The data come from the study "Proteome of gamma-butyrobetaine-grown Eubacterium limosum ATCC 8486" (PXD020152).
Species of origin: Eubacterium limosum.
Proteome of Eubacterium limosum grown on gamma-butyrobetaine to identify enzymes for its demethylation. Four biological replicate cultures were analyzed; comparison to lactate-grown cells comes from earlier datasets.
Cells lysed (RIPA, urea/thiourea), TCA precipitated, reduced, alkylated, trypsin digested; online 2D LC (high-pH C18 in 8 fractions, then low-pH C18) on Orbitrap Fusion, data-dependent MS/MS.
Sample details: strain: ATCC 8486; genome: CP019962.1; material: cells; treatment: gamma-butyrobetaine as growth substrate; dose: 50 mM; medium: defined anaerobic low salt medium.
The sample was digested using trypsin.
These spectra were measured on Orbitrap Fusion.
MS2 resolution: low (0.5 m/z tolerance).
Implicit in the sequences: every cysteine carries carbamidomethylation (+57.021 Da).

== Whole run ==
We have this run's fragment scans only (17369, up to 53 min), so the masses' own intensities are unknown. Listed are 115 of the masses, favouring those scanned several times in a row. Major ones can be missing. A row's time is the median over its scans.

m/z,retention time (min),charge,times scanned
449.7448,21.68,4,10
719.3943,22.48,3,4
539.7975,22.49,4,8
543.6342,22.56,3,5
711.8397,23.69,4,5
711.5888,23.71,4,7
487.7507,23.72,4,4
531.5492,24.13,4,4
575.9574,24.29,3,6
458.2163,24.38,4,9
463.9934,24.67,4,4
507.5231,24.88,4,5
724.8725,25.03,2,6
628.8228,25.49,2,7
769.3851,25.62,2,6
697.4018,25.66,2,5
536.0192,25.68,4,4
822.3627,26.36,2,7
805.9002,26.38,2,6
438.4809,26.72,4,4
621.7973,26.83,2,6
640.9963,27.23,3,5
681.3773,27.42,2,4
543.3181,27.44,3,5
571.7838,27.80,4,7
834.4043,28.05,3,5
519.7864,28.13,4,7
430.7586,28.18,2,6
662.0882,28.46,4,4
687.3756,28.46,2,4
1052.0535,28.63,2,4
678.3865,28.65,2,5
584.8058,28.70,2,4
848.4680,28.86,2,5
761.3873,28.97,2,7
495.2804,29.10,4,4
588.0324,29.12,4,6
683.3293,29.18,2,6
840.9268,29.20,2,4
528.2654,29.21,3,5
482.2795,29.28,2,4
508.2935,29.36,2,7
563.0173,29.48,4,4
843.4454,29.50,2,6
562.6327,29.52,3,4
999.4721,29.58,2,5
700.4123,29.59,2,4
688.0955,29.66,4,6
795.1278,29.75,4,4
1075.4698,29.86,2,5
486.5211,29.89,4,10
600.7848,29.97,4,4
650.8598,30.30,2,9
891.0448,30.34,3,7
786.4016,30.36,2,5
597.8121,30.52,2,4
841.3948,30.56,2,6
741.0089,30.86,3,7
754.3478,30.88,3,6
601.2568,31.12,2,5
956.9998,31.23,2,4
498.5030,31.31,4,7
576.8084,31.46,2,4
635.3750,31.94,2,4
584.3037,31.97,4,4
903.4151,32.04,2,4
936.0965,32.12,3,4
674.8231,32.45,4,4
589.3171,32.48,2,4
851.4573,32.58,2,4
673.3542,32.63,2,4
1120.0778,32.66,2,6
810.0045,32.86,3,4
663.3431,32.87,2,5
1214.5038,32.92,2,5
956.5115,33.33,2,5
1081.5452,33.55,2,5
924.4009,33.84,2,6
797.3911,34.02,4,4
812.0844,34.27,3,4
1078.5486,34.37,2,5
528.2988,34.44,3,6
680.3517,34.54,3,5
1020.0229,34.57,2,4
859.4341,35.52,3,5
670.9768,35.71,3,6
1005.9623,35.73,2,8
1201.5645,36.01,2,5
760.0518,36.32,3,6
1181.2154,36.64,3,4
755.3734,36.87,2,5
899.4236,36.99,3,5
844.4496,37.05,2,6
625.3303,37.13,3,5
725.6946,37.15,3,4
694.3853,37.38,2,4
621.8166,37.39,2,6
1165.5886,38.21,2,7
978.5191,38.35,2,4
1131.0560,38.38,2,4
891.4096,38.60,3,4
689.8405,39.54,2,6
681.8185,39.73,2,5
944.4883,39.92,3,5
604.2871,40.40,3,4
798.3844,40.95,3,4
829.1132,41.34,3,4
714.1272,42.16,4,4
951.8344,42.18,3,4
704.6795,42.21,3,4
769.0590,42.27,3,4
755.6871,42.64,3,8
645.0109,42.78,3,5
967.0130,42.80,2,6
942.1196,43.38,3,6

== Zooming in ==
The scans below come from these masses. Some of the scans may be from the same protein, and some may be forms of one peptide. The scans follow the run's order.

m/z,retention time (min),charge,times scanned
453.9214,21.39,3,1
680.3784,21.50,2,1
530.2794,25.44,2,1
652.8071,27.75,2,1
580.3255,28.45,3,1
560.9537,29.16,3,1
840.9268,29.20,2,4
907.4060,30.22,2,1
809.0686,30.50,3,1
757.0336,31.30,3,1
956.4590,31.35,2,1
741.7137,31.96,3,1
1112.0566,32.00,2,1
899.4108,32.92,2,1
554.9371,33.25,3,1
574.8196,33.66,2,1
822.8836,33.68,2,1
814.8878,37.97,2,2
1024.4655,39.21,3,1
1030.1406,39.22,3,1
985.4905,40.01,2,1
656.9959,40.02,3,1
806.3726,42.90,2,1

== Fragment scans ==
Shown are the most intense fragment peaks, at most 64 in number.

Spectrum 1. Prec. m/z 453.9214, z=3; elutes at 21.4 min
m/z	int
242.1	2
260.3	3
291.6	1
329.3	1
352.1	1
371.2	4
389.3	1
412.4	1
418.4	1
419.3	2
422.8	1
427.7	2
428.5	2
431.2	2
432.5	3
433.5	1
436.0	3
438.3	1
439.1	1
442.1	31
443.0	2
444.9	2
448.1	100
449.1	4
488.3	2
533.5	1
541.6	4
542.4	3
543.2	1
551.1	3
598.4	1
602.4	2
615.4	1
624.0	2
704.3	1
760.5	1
Interpretation: LKEQTGTNVEIK (prob. 99%)
From: Amino acid ABC transporter substrate-binding protein (B2M23_15630, A0AAC9W486)
Peaks accounted for: {"260.3": "y2", "427.7": "b8-H2O^2", "448.1": "parent-H2O^3", "602.4": "y5"}

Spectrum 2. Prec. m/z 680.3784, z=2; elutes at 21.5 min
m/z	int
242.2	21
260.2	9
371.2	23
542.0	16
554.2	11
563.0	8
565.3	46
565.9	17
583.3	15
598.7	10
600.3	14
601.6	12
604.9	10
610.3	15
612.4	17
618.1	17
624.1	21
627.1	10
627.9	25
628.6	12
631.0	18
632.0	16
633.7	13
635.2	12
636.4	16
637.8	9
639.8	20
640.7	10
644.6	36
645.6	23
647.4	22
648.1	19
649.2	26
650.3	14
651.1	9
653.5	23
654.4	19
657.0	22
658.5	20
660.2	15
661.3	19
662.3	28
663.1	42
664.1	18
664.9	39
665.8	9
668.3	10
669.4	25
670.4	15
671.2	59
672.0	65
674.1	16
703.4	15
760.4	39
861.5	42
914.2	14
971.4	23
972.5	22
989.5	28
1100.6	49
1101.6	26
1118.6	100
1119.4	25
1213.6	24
Interpretation: LKEQTGTNVEIK (prob. 99%)
From: Amino acid ABC transporter substrate-binding protein (B2M23_15630, A0AAC9W486)
Peaks accounted for: {"242.2": "b2", "260.2": "y2", "371.2": "b3", "583.3": "b5-NH3", "600.3": "b5", "671.2": "parent-H2O^2", "703.4": "y6", "760.4": "y7", "861.5": "y8", "989.5": "y9", "1100.6": "b10", "1118.6": "y10", "1119.4": "y10+i", "1213.6": "b11"}

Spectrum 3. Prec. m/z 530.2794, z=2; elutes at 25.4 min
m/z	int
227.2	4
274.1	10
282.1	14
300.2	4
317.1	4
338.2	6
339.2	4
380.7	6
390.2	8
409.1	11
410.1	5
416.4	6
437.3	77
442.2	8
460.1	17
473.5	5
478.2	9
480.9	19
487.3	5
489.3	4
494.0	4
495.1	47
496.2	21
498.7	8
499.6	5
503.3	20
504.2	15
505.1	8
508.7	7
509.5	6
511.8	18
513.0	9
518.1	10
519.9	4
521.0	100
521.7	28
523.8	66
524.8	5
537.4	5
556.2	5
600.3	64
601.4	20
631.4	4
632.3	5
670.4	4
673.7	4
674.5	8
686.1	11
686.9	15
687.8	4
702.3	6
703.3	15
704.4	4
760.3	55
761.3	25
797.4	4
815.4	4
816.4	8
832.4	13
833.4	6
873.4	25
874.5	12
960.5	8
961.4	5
Interpretation: VSICPLNEK (prob. 99%)
From: Type I-B CRISPR-associated protein Cas5 (B2M23_03895, A0AAC9QS55)
Peaks accounted for: {"282.1": "b3-H2O", "300.2": "b3", "380.7": "y6^2", "390.2": "y3", "437.3": "y7^2", "442.2": "b4-H2O", "460.1": "b4", "480.9": "y8^2", "503.3": "y4", "521.0": "parent-H2O^2", "600.3": "y5", "601.4": "y5+i", "670.4": "b6", "760.3": "y6", "761.3": "y6+i", "873.4": "y7", "874.5": "y7+i", "960.5": "y8", "961.4": "y8+i"}

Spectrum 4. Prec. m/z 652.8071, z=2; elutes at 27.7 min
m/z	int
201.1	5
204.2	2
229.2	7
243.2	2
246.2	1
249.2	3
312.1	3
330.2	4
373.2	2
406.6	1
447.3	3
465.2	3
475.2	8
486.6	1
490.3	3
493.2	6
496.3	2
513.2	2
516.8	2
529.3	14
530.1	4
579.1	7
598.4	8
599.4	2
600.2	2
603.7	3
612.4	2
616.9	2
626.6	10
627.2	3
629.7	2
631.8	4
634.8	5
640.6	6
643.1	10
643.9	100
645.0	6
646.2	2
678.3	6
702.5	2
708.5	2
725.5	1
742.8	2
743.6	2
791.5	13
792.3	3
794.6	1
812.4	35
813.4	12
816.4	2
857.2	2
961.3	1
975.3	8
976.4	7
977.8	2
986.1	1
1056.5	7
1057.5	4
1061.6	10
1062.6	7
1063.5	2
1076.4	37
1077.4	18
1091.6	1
Interpretation: VETYPEFYEK (prob. 90%)
From: Type I-B CRISPR-associated protein Cas5 (B2M23_03895, A0AAC9QS55)
Peaks accounted for: {"201.1": "a2", "229.2": "b2", "312.1": "b3-H2O", "330.2": "b3", "465.2": "a4", "475.2": "b4-H2O", "493.2": "b4", "643.9": "parent-H2O^2", "812.4": "y6", "813.4": "y6+i", "975.3": "y7", "1076.4": "y8", "1077.4": "y8+i"}

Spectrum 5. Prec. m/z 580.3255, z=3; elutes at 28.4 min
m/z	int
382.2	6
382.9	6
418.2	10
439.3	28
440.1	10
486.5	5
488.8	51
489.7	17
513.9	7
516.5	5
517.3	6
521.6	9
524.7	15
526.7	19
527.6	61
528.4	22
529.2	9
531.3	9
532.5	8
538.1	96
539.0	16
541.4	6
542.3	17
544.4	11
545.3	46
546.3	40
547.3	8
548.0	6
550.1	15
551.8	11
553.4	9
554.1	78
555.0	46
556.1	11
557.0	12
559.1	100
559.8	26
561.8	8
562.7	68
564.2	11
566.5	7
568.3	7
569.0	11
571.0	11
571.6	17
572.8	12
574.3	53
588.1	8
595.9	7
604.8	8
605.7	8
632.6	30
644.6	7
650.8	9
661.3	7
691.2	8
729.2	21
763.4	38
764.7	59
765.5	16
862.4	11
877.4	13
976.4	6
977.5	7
Interpretation: VPVRPTNIVMTINER (prob. 99%)
From: Methylmalonyl-CoA mutase (B2M23_04475, A0AAC9QSC6)
Peaks accounted for: {"418.2": "y3", "531.3": "y4", "545.3": "y9^2", "632.6": "y5", "644.6": "y11^2", "763.4": "y6", "764.7": "b7"}

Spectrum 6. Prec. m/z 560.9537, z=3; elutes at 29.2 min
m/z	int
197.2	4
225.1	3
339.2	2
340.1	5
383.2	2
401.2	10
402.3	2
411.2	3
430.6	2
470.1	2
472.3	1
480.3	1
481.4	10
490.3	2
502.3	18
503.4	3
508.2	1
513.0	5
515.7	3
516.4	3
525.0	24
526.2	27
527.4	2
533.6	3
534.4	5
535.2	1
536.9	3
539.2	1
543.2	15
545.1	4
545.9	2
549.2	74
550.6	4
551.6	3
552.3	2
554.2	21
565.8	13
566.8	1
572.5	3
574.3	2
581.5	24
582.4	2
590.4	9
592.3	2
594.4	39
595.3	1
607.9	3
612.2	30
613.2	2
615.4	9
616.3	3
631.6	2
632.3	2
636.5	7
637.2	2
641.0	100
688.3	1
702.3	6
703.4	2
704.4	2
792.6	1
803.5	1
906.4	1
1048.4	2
Interpretation: QYDAIISSTSITPER (prob. 90%)
From: Amino acid ABC transporter substrate-binding protein (B2M23_15630, A0AAC9W486)
Peaks accounted for: {"401.2": "y3", "402.3": "y3+i", "481.4": "b9-H2O^2", "502.3": "y4", "503.4": "y4+i", "525.0": "b10-H2O^2", "536.9": "y10-H2O^2", "581.5": "b11-H2O^2", "590.4": "b11^2", "615.4": "y5", "616.3": "y5+i", "641.0": "b12^2", "702.3": "y6", "703.4": "y6+i"}

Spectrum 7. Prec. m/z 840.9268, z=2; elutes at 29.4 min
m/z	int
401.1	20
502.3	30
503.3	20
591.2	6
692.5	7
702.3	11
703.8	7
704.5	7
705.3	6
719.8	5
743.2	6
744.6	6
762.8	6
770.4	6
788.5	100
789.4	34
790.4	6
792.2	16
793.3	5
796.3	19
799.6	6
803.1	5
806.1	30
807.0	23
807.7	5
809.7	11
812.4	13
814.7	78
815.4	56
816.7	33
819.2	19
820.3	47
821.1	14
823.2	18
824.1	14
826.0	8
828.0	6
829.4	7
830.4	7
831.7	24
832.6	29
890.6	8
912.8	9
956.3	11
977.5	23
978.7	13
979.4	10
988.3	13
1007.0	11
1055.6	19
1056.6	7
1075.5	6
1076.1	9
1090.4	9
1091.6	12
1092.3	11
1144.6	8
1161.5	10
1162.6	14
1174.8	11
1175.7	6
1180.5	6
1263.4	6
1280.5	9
Same neutral mass as scan 6, in a different charge state and at about the same time. Recurring here: that scan's y3, y4 and y6.
Interpretation: QYDAIISSTSITPER (prob. 99%)
From: Amino acid ABC transporter substrate-binding protein (B2M23_15630, A0AAC9W486)
Peaks accounted for: {"401.1": "y3", "502.3": "y4", "591.2": "b5", "702.3": "y6", "704.5": "b6", "890.6": "y8", "977.5": "y9", "978.7": "y9+i", "1090.4": "y10", "1161.5": "b11-H2O", "1162.6": "b11-NH3", "1280.5": "b12"}

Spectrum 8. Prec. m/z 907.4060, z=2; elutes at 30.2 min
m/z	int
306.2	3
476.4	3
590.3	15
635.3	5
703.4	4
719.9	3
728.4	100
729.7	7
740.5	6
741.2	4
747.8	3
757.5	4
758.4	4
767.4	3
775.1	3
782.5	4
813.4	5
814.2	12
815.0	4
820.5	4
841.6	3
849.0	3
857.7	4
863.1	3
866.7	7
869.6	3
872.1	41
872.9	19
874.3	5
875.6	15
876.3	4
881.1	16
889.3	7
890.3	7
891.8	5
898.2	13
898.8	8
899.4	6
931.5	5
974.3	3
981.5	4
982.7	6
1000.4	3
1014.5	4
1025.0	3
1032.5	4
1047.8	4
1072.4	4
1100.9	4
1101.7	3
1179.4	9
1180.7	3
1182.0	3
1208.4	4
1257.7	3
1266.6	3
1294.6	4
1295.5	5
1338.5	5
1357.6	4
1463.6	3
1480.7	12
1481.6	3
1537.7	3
Interpretation: WFGEDM(ox)TNNINSEIK (prob. 99%)
From: Amino acid ABC transporter substrate-binding protein (B2M23_15630, A0AAC9W486)
Peaks accounted for: {"306.2": "a2", "476.4": "y4", "590.3": "y5", "635.3": "b5", "703.4": "y6", "814.2": "y14^2", "898.2": "parent-H2O^2", "931.5": "y8", "1014.5": "y9-H2O", "1032.5": "y9", "1179.4": "y10", "1294.6": "y11", "1338.5": "b11", "1463.6": "y13-NH3", "1480.7": "y13", "1481.6": "y13+i"}

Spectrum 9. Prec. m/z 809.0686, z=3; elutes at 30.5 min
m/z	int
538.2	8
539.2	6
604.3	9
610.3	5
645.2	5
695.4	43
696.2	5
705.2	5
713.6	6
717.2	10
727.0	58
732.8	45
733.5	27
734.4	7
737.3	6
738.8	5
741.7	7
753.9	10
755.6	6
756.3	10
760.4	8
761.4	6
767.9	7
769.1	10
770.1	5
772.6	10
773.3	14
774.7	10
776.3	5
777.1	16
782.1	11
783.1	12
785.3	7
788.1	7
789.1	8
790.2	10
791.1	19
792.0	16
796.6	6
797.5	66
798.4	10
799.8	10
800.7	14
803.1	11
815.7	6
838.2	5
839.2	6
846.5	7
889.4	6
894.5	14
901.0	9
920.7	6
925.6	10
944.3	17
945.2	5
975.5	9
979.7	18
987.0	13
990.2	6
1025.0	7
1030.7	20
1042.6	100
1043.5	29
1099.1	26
Interpretation: NDHTAVIENVEEVELEAETKR (prob. 99%)
From: Type I-B CRISPR-associated protein Cas5 (B2M23_03895, A0AAC9QS55)
Peaks accounted for: {"604.3": "y5", "732.8": "y19^3", "773.3": "y13^2", "803.1": "parent-H2O^3", "846.5": "y7", "894.5": "y15^2", "944.3": "y16^2", "975.5": "y8", "979.7": "y17^2", "1099.1": "y19^2"}

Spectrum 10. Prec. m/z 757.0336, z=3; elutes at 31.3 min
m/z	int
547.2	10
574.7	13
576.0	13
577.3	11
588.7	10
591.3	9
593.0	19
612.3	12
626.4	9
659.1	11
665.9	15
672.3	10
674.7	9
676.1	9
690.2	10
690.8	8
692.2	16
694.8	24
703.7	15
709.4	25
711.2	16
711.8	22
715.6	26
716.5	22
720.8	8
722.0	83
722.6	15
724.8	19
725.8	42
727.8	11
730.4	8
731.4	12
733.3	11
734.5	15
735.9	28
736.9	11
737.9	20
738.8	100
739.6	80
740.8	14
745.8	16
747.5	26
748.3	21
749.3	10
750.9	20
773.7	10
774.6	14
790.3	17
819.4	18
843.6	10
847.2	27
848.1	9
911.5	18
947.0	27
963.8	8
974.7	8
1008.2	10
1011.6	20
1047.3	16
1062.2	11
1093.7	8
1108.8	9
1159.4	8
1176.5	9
Interpretation: NDHTAVIENVEEVELEAETK (prob. 99%)
From: Type I-B CRISPR-associated protein Cas5 (B2M23_03895, A0AAC9QS55)
Peaks accounted for: {"547.2": "b10^2", "577.3": "y5", "588.7": "y10^2", "676.1": "b12^2", "690.2": "y6", "725.8": "b13^2", "790.3": "b14^2", "819.4": "y7", "911.5": "b16^2", "947.0": "b17^2", "1047.3": "y9", "1093.7": "b10", "1176.5": "y10"}

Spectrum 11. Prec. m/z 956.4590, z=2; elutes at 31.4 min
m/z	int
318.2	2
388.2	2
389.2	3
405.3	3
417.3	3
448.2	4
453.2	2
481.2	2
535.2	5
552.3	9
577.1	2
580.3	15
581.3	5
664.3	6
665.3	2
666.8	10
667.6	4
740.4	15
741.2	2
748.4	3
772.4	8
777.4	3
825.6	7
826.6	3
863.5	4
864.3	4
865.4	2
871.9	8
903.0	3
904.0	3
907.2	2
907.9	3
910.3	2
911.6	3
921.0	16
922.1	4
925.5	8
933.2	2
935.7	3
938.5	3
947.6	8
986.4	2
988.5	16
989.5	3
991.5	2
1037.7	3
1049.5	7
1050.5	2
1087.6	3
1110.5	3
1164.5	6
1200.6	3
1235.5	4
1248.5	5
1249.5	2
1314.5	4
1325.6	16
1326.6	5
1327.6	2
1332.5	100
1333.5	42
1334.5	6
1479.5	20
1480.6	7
Interpretation: VYGLFPADQGSLSEDSAR (prob. 99%)
From: Type I-B CRISPR-associated protein Cas5 (B2M23_03895, A0AAC9QS55)
Peaks accounted for: {"405.3": "a4", "448.2": "y4", "552.3": "a5", "577.1": "y5", "580.3": "b5", "581.3": "b5+i", "664.3": "y6", "665.3": "y6+i", "666.8": "y13^2", "740.4": "y14^2", "748.4": "b7", "777.4": "y7", "863.5": "b8", "864.3": "y8", "865.4": "y8+i", "947.6": "parent-H2O^2", "991.5": "b9", "1049.5": "y10", "1050.5": "y10+i", "1164.5": "y11", "1235.5": "y12", "1248.5": "b12", "1249.5": "b12+i", "1314.5": "y13-H2O", "1332.5": "y13", "1333.5": "y13+i", "1479.5": "y14", "1480.6": "y14+i"}

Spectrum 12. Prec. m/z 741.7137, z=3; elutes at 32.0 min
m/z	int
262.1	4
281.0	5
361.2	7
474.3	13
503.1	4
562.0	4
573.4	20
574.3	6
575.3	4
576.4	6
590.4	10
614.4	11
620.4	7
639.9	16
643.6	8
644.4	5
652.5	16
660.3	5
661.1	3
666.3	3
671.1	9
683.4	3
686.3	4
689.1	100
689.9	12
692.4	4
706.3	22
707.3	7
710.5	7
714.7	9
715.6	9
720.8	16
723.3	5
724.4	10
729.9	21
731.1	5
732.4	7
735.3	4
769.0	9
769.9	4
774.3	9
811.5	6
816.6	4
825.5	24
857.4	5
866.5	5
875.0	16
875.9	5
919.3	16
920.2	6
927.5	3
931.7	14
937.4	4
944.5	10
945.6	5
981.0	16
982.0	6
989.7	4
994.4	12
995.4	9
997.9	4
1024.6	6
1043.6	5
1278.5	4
Interpretation: QEGFNQTNPYVSNGIVIVSR with an M+1 precursor (prob. 99%)
From: Amino acid ABC transporter substrate-binding protein (B2M23_15630, A0AAC9W486)
Peaks accounted for: {"262.1": "y2", "361.2": "y3", "474.3": "y4", "573.4": "y5", "574.3": "y5+i", "576.4": "b5", "590.4": "b10^2", "639.9": "b11^2", "643.6": "y12-H2O^2", "652.5": "y12^2", "683.4": "b12^2", "769.0": "b14^2", "825.5": "b15^2", "857.4": "y8", "875.0": "b16^2", "919.3": "b8", "920.2": "b8+i", "927.5": "y9-NH3", "931.7": "b17^2", "944.5": "y9", "945.6": "y9+i", "981.0": "b18^2", "1024.6": "b19^2", "1043.6": "y10", "1278.5": "b11"}

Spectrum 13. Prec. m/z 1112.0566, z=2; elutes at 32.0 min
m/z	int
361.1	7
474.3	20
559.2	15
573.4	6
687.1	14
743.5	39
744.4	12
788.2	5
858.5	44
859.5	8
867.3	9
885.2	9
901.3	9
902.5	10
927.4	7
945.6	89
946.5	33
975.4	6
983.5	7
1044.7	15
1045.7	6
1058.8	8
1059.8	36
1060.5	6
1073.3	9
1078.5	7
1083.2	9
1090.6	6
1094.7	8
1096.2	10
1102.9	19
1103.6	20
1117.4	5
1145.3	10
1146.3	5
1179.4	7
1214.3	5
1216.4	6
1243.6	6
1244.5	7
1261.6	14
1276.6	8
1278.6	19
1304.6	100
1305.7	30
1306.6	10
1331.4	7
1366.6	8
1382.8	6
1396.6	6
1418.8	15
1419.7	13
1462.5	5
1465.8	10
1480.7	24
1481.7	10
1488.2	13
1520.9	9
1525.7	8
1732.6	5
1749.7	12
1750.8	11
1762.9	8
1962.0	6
Interpretation: QEGFNQTNPYVSN(deam)GIVIVSR (prob. 98%)
From: Amino acid ABC transporter substrate-binding protein (B2M23_15630, A0AAC9W486)
Peaks accounted for: {"361.1": "y3", "474.3": "y4", "559.2": "b5-NH3", "573.4": "y5", "743.5": "y7", "744.4": "y7+i", "788.2": "b7-NH3", "858.5": "y8", "859.5": "y8+i", "901.3": "b8-H2O", "902.5": "b8-NH3", "927.4": "y9-H2O", "945.6": "y9", "946.5": "y9+i", "983.5": "y18^2", "1044.7": "y10", "1045.7": "y10+i", "1102.9": "parent-H2O^2", "1179.4": "b10", "1261.6": "b11-NH3", "1278.6": "b11", "1304.6": "y12", "1305.7": "y12+i", "1418.8": "y13", "1419.7": "y13+i", "1462.5": "b13-H2O", "1480.7": "b13", "1481.7": "b13+i", "1962.0": "b18"}

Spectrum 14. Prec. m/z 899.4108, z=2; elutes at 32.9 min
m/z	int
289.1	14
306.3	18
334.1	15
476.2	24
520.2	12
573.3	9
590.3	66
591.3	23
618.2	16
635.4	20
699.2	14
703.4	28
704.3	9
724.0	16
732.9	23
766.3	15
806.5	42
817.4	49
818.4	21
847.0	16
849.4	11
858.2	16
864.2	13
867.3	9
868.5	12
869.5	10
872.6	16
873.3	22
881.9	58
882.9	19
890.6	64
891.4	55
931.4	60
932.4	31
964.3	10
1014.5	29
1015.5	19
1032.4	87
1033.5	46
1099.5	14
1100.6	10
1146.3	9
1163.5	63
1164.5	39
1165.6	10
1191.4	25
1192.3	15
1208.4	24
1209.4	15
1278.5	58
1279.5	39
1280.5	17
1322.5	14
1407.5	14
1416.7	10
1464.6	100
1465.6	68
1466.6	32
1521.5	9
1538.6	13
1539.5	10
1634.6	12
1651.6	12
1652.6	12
Compared with scan 8, this peptide measures about 15.99 Da lighter. The peaks in common include that scan's y4, y5, y6, y8 and y9. Shifted by that mass, divided by the ion's charge: scan 8's b11 to 1322.5, y10 to 1163.5, y11 to 1278.5, y13 to 1464.6, y14^2 to 806.5.
Interpretation: WFGEDMTNNINSEIK (prob. 99%)
From: Amino acid ABC transporter substrate-binding protein (B2M23_15630, A0AAC9W486)
Peaks accounted for: {"334.1": "b2", "476.2": "y4", "520.2": "b4", "573.3": "y5-NH3 or y10-H2O^2", "590.3": "y5", "591.3": "y5+i", "618.2": "b5-NH3", "703.4": "y6", "732.9": "y13^2", "766.3": "b6", "806.5": "y14^2", "817.4": "y7", "818.4": "y7+i", "867.3": "b7", "890.6": "parent-H2O^2", "931.4": "y8", "932.4": "y8+i", "964.3": "b8-NH3", "1014.5": "y9-H2O", "1015.5": "y9-H2O+i", "1032.4": "y9", "1033.5": "y9+i", "1163.5": "y10", "1164.5": "y10+i", "1191.4": "b10-NH3", "1192.3": "b10-NH3+i", "1208.4": "b10", "1209.4": "b10+i", "1278.5": "y11", "1279.5": "y11+i", "1322.5": "b11", "1407.5": "y12", "1464.6": "y13", "1465.6": "y13+i", "1521.5": "b13-NH3", "1538.6": "b13", "1539.5": "b13+i", "1634.6": "b14-NH3", "1651.6": "b14", "1652.6": "b14+i"}

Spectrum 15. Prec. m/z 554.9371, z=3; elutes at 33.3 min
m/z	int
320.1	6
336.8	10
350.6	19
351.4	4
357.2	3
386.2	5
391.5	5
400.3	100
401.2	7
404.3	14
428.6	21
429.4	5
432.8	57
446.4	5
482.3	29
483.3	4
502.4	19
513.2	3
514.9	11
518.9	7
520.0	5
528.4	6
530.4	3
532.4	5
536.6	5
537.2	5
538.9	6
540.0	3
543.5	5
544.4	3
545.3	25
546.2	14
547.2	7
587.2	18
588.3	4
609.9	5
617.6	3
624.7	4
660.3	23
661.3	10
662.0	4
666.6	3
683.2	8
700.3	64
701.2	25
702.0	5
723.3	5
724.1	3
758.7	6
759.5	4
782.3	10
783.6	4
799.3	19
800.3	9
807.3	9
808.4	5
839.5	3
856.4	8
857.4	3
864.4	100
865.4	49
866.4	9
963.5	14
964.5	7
Interpretation: DDQNNLVGFDVDLAK (prob. 99%)
From: Amino acid ABC transporter substrate-binding protein (B2M23_15630, A0AAC9W486)
Peaks accounted for: {"350.6": "b6^2", "400.3": "b7^2", "404.3": "y7^2", "428.6": "b8^2", "432.8": "y8^2", "446.4": "y4", "482.3": "y9^2", "502.4": "b9^2", "538.9": "y10^2", "545.3": "y5", "587.2": "b5", "588.3": "b5+i", "660.3": "y6", "661.3": "y6+i", "683.2": "b6-NH3", "700.3": "b6", "701.2": "b6+i", "782.3": "b7-NH3", "799.3": "b7", "800.3": "b7+i", "807.3": "y7", "808.4": "y7+i", "856.4": "b8", "857.4": "b8+i", "864.4": "y8", "865.4": "y8+i", "963.5": "y9", "964.5": "y9+i"}

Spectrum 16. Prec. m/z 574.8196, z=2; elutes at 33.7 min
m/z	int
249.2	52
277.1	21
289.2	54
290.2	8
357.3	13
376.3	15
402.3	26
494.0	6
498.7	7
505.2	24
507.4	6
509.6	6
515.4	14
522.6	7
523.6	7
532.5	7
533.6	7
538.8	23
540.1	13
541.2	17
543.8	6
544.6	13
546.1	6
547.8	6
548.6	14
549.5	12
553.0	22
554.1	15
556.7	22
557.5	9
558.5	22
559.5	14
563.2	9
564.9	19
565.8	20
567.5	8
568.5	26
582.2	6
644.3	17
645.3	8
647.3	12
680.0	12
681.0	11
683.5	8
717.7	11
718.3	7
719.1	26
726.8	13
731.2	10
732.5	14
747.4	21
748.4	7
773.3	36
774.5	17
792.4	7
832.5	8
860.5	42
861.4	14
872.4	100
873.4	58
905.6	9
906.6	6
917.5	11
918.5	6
Interpretation: YIVEELLGGR (prob. 99%)
From: Methylmalonyl-CoA mutase (B2M23_04475, A0AAC9QSC6)
Peaks accounted for: {"249.2": "a2", "277.1": "b2", "289.2": "y3", "376.3": "b3", "402.3": "y4", "505.2": "b4", "515.4": "y5", "565.8": "parent-H2O^2", "644.3": "y6", "645.3": "y6+i", "747.4": "b6", "748.4": "b6+i", "773.3": "y7", "774.5": "y7+i", "832.5": "a7", "860.5": "b7", "861.4": "b7+i", "872.4": "y8", "873.4": "y8+i", "917.5": "b8", "918.5": "b8+i"}

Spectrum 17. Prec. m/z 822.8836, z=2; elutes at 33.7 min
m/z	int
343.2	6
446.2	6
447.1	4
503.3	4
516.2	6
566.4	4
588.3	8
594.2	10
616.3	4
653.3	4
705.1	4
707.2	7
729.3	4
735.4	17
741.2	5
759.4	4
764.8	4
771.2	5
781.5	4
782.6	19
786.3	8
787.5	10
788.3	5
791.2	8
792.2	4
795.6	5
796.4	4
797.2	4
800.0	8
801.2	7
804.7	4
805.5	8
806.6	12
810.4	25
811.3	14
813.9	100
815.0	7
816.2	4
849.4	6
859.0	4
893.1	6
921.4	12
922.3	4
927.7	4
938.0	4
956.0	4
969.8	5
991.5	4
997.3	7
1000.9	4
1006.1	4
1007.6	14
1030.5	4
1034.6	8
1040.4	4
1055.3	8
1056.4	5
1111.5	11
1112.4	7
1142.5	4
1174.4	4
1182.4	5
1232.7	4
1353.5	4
Interpretation: QYDGM(ox)LDAFAALEGK (prob. 99%)
From: Amino acid ABC transporter substrate-binding protein (B2M23_15630, A0AAC9W486)
Peaks accounted for: {"588.3": "y6", "594.2": "b5-NH3", "707.2": "b6-NH3", "735.4": "y7", "806.6": "y8", "813.9": "parent-H2O^2", "921.4": "y9", "922.3": "y9+i", "1034.6": "y10", "1040.4": "b9-NH3", "1111.5": "b10-NH3", "1112.4": "b10-NH3+i", "1182.4": "b11-NH3"}

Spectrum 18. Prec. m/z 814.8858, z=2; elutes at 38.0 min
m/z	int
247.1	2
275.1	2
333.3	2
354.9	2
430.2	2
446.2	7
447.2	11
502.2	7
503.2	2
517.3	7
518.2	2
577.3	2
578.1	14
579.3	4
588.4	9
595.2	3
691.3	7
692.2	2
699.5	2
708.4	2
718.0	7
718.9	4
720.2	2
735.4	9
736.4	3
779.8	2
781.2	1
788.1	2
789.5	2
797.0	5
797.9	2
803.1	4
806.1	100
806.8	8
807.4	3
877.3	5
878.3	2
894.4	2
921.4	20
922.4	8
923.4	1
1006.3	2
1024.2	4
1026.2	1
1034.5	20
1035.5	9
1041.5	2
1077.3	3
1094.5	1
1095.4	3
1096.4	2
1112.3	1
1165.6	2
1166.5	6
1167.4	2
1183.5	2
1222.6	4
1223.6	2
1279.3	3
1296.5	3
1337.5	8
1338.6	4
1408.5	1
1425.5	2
Compared with scan 17, this peptide measures about 16.00 Da lighter. Recurring here: that scan's y6, y7, y9 and y10.
Interpretation: QYDGMLDAFAALEGK (prob. 99%)
From: Amino acid ABC transporter substrate-binding protein (B2M23_15630, A0AAC9W486)
Peaks accounted for: {"275.1": "b2-NH3", "333.3": "y3", "447.2": "b4-NH3", "517.3": "y5", "518.2": "y5+i", "578.1": "b5-NH3", "579.3": "b5-NH3+i", "588.4": "y6", "595.2": "b5", "691.3": "b6-NH3", "692.2": "b6-NH3+i", "735.4": "y7", "736.4": "y7+i", "806.1": "parent-H2O^2", "806.8": "parent-NH3^2", "877.3": "b8-NH3", "878.3": "b8-NH3+i", "894.4": "b8", "921.4": "y9", "922.4": "y9+i", "1034.5": "y10", "1035.5": "y10+i", "1095.4": "b10-NH3", "1096.4": "b10-NH3+i", "1165.6": "y11", "1166.5": "b11-NH3", "1167.4": "b11-NH3+i", "1183.5": "b11", "1222.6": "y12", "1223.6": "y12+i", "1296.5": "b12", "1337.5": "y13", "1338.6": "y13+i", "1425.5": "b13"}

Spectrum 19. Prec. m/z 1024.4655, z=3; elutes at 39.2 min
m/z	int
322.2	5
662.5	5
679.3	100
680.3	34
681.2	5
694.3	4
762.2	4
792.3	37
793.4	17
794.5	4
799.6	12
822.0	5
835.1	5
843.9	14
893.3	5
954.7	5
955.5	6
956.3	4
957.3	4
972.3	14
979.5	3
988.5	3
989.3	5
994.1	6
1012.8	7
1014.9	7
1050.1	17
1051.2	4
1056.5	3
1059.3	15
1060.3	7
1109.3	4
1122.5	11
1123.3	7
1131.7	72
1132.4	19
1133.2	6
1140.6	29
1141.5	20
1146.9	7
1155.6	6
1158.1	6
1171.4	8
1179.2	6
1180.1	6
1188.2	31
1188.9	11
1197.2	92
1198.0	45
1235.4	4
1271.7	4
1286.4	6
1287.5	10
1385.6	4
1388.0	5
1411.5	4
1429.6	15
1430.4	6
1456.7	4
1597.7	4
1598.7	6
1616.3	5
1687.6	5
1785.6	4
Interpretation: GDSASNDDPIADGTLSVAVDDTYLPMEFR (prob. 99%)
From: Amino acid ABC transporter substrate-binding protein (B2M23_15630, A0AAC9W486)
Peaks accounted for: {"322.2": "y2", "679.3": "y5", "680.3": "y5+i", "762.2": "b8", "792.3": "y6", "793.4": "y6+i", "799.6": "b17-H2O^2", "822.0": "y14^2", "843.9": "b18^2", "893.3": "b19^2", "955.5": "y7", "972.3": "b10", "1014.9": "y18^2", "1050.1": "b22-H2O^2", "1056.5": "y8", "1059.3": "b22^2", "1131.7": "b23-H2O^2", "1140.6": "b23^2", "1155.6": "y21^2", "1171.4": "y9", "1188.2": "b24-H2O^2", "1197.2": "b24^2", "1286.4": "y10", "1385.6": "y11", "1411.5": "b15-H2O", "1429.6": "b15", "1430.4": "b15+i", "1456.7": "y12", "1597.7": "b17-H2O"}

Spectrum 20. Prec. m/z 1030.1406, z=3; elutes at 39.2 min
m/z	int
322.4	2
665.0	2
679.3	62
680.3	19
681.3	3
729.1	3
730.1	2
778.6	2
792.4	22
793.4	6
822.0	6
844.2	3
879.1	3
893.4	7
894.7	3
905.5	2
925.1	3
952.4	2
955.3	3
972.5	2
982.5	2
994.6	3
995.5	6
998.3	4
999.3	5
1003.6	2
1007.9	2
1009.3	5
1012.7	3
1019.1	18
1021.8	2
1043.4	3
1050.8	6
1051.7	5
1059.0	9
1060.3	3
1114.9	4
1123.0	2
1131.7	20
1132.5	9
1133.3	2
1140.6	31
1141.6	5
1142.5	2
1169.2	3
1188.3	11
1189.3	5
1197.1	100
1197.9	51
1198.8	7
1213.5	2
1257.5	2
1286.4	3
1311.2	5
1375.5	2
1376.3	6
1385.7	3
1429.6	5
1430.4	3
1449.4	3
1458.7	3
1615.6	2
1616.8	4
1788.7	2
Interpretation: GDSASNDDPIADGTLSVAVDDTYLPM(ox)EFR with an M+1 precursor (prob. 55%)
From: Amino acid ABC transporter substrate-binding protein (B2M23_15630, A0AAC9W486), if the peptide is right
Peaks accounted for: {"844.2": "b18^2", "893.4": "b19^2", "955.3": "b10-NH3", "972.5": "b10", "1043.4": "b11", "1059.0": "b22^2 or y19^2", "1114.9": "y20^2", "1131.7": "b23-H2O^2", "1140.6": "b23^2", "1188.3": "b24-H2O^2", "1197.1": "b24^2", "1429.6": "b15", "1430.4": "b15+i", "1615.6": "b17"}

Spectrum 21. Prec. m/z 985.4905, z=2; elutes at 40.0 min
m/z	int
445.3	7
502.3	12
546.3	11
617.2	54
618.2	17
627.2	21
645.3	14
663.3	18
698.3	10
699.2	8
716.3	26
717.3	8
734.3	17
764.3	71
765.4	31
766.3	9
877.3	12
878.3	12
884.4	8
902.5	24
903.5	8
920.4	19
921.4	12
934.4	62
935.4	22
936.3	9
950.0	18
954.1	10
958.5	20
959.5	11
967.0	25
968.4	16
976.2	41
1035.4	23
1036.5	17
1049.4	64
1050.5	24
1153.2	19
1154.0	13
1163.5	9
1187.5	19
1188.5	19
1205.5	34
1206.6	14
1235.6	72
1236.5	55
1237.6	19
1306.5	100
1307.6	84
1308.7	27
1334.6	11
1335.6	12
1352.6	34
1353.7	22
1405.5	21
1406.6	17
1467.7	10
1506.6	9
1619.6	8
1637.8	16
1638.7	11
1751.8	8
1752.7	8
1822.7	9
Interpretation: VDFTTVAWDGIFN(deam)GLNAK with an M+1 precursor (prob. 90%)
From: Amino acid ABC transporter substrate-binding protein (B2M23_15630, A0AAC9W486)
Peaks accounted for: {"445.3": "y4", "502.3": "y5", "546.3": "b5-H2O", "617.2": "y6", "645.3": "b6-H2O", "663.3": "b6", "716.3": "b7-H2O", "734.3": "b7", "764.3": "y7", "765.4": "y7+i", "877.3": "y8", "902.5": "b8-H2O", "903.5": "b8-H2O+i", "920.4": "b8", "921.4": "b8+i", "934.4": "y9", "935.4": "y9+i", "976.2": "parent-H2O^2", "1035.4": "b9", "1036.5": "b9+i", "1049.4": "y10", "1050.5": "y10+i", "1187.5": "b11-H2O", "1205.5": "b11", "1206.6": "b11+i", "1235.6": "y11", "1236.5": "y11+i", "1306.5": "y12", "1307.6": "y12+i", "1334.6": "b12-H2O", "1352.6": "b12", "1353.7": "b12+i", "1405.5": "y13", "1406.6": "y13+i", "1467.7": "b13", "1506.6": "y14 or b14-H2O", "1619.6": "b15-H2O", "1637.8": "b15", "1638.7": "b15+i", "1751.8": "b16", "1752.7": "b16+i", "1822.7": "b17"}

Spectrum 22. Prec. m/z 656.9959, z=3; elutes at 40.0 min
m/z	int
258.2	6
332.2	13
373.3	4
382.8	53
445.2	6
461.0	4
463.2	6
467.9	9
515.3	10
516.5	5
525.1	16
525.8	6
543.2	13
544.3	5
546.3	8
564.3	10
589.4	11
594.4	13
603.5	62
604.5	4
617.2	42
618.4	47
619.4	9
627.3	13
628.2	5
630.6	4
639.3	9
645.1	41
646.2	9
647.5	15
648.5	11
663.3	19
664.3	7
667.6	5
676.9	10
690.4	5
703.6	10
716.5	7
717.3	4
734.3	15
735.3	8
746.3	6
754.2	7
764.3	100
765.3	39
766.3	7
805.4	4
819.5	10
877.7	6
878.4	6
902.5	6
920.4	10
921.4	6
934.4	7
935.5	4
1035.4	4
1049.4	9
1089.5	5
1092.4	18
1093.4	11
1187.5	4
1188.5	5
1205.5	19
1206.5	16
Interpretation: VDFTTVAWDGIFN(deam)GLNAK (prob. 95%)
From: Amino acid ABC transporter substrate-binding protein (B2M23_15630, A0AAC9W486)
Peaks accounted for: {"332.2": "y3", "382.8": "y7^2", "445.2": "y4", "463.2": "b4", "467.9": "y9^2", "525.1": "y10^2", "564.3": "b5", "594.4": "b11-H2O^2", "603.5": "b11^2", "617.2": "y6", "618.4": "y11^2", "663.3": "b6", "664.3": "b6+i", "676.9": "b12^2", "703.6": "y13^2", "734.3": "b7", "735.3": "b7+i", "746.3": "y7-H2O", "764.3": "y7", "765.3": "y7+i", "819.5": "b15^2", "878.4": "y16^2", "920.4": "b8", "921.4": "b8+i", "934.4": "y9", "1035.4": "b9", "1049.4": "y10", "1092.4": "b10", "1093.4": "b10+i", "1187.5": "b11-H2O", "1205.5": "b11", "1206.5": "b11+i"}

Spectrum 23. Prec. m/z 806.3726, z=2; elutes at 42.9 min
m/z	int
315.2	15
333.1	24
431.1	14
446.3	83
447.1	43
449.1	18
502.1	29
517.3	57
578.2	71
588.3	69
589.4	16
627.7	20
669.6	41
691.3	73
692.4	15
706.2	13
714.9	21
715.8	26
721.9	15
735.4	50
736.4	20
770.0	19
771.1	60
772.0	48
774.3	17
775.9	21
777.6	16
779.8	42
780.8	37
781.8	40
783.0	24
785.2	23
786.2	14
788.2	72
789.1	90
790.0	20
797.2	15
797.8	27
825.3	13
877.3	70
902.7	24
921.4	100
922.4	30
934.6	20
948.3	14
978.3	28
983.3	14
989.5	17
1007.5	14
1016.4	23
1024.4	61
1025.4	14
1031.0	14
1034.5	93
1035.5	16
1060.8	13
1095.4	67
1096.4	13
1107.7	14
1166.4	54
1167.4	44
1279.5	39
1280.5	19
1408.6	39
Relative to scan 18, the neutral mass is about 17.03 Da lighter. The peaks in common include scan 18's y3, y5, y6, y7, y9 and y10. Shifted by that mass: that scan's b5 to 578.2, b8 to 877.3, b11 to 1166.4, b12 to 1279.5, b13 to 1408.6.
Interpretation: (pyro)-QYDGMLDAFAALEGK (prob. 99%)
From: Amino acid ABC transporter substrate-binding protein (B2M23_15630, A0AAC9W486)
Peaks accounted for: {"315.2": "y3-H2O", "333.1": "y3", "446.3": "y4", "517.3": "y5", "578.2": "b5", "588.3": "y6", "589.4": "y6+i", "669.6": "y13^2", "691.3": "b6", "692.4": "b6+i", "735.4": "y7", "736.4": "y7+i", "797.2": "parent-H2O^2", "877.3": "b8", "921.4": "y9", "922.4": "y9+i", "1024.4": "b9", "1025.4": "b9+i", "1034.5": "y10", "1035.5": "y10+i", "1095.4": "b10", "1096.4": "b10+i", "1166.4": "b11", "1167.4": "b11+i", "1279.5": "b12", "1280.5": "b12+i", "1408.6": "b13"}

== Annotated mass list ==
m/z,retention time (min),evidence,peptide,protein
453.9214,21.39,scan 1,LKEQTGTNVEIK,Amino acid ABC transporter substrate-binding protein (A0AAC9W486)
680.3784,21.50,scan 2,LKEQTGTNVEIK,Amino acid ABC transporter substrate-binding protein (A0AAC9W486)
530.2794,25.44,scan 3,VSICPLNEK,Type I-B CRISPR-associated protein Cas5 (A0AAC9QS55)
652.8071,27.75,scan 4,VETYPEFYEK,Type I-B CRISPR-associated protein Cas5 (A0AAC9QS55)
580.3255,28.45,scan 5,VPVRPTNIVMTINER,Methylmalonyl-CoA mutase (A0AAC9QSC6)
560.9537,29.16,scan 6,QYDAIISSTSITPER,Amino acid ABC transporter substrate-binding protein (A0AAC9W486)
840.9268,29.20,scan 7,QYDAIISSTSITPER,Amino acid ABC transporter substrate-binding protein (A0AAC9W486)
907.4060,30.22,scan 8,WFGEDM(ox)TNNINSEIK,Amino acid ABC transporter substrate-binding protein (A0AAC9W486)
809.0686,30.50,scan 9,NDHTAVIENVEEVELEAETKR,Type I-B CRISPR-associated protein Cas5 (A0AAC9QS55)
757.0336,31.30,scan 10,NDHTAVIENVEEVELEAETK,Type I-B CRISPR-associated protein Cas5 (A0AAC9QS55)
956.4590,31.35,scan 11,VYGLFPADQGSLSEDSAR,Type I-B CRISPR-associated protein Cas5 (A0AAC9QS55)
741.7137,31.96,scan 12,QEGFNQTNPYVSNGIVIVSR with an M+1 precursor,Amino acid ABC transporter substrate-binding protein (A0AAC9W486)
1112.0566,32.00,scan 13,QEGFNQTNPYVSN(deam)GIVIVSR,Amino acid ABC transporter substrate-binding protein (A0AAC9W486)
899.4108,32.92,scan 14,WFGEDMTNNINSEIK,Amino acid ABC transporter substrate-binding protein (A0AAC9W486)
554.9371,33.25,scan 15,DDQNNLVGFDVDLAK,Amino acid ABC transporter substrate-binding protein (A0AAC9W486)
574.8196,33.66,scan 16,YIVEELLGGR,Methylmalonyl-CoA mutase (A0AAC9QSC6)
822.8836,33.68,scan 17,QYDGM(ox)LDAFAALEGK,Amino acid ABC transporter substrate-binding protein (A0AAC9W486)
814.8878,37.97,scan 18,QYDGMLDAFAALEGK,Amino acid ABC transporter substrate-binding protein (A0AAC9W486)
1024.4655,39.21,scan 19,GDSASNDDPIADGTLSVAVDDTYLPMEFR,Amino acid ABC transporter substrate-binding protein (A0AAC9W486)
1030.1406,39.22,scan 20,GDSASNDDPIADGTLSVAVDDTYLPM(ox)EFR with an M+1 precursor (uncertain),"Amino acid ABC transporter substrate-binding protein (A0AAC9W486), if the peptide is right"
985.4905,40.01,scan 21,VDFTTVAWDGIFN(deam)GLNAK with an M+1 precursor,Amino acid ABC transporter substrate-binding protein (A0AAC9W486)
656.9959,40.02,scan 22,VDFTTVAWDGIFN(deam)GLNAK,Amino acid ABC transporter substrate-binding protein (A0AAC9W486)
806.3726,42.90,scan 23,(pyro)-QYDGMLDAFAALEGK,Amino acid ABC transporter substrate-binding protein (A0AAC9W486)

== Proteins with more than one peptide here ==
- Scans 1, 2, 6, 7, 8, 12, 13, 14, 15, 17, 18, 19, 21, 22 and 23: 8 peptides of Amino acid ABC transporter substrate-binding protein (B2M23_15630, A0AAC9W486). These scans cover residues 29-72, 82-134, 166-192 and 262-276 of its 279 residues. Scan 20 may belong here too.
- Scans 3, 4, 9, 10 and 11: 5 peptides of Type I-B CRISPR-associated protein Cas5 (B2M23_03895, A0AAC9QS55). These scans cover residues 55-64, 70-78, 147-167 and 172-189 of its 246 residues.
- Scans 5 and 16: 2 peptides of Methylmalonyl-CoA mutase (B2M23_04475, A0AAC9QSC6). These scans cover residues 233-242 and 423-437 of its 581 residues.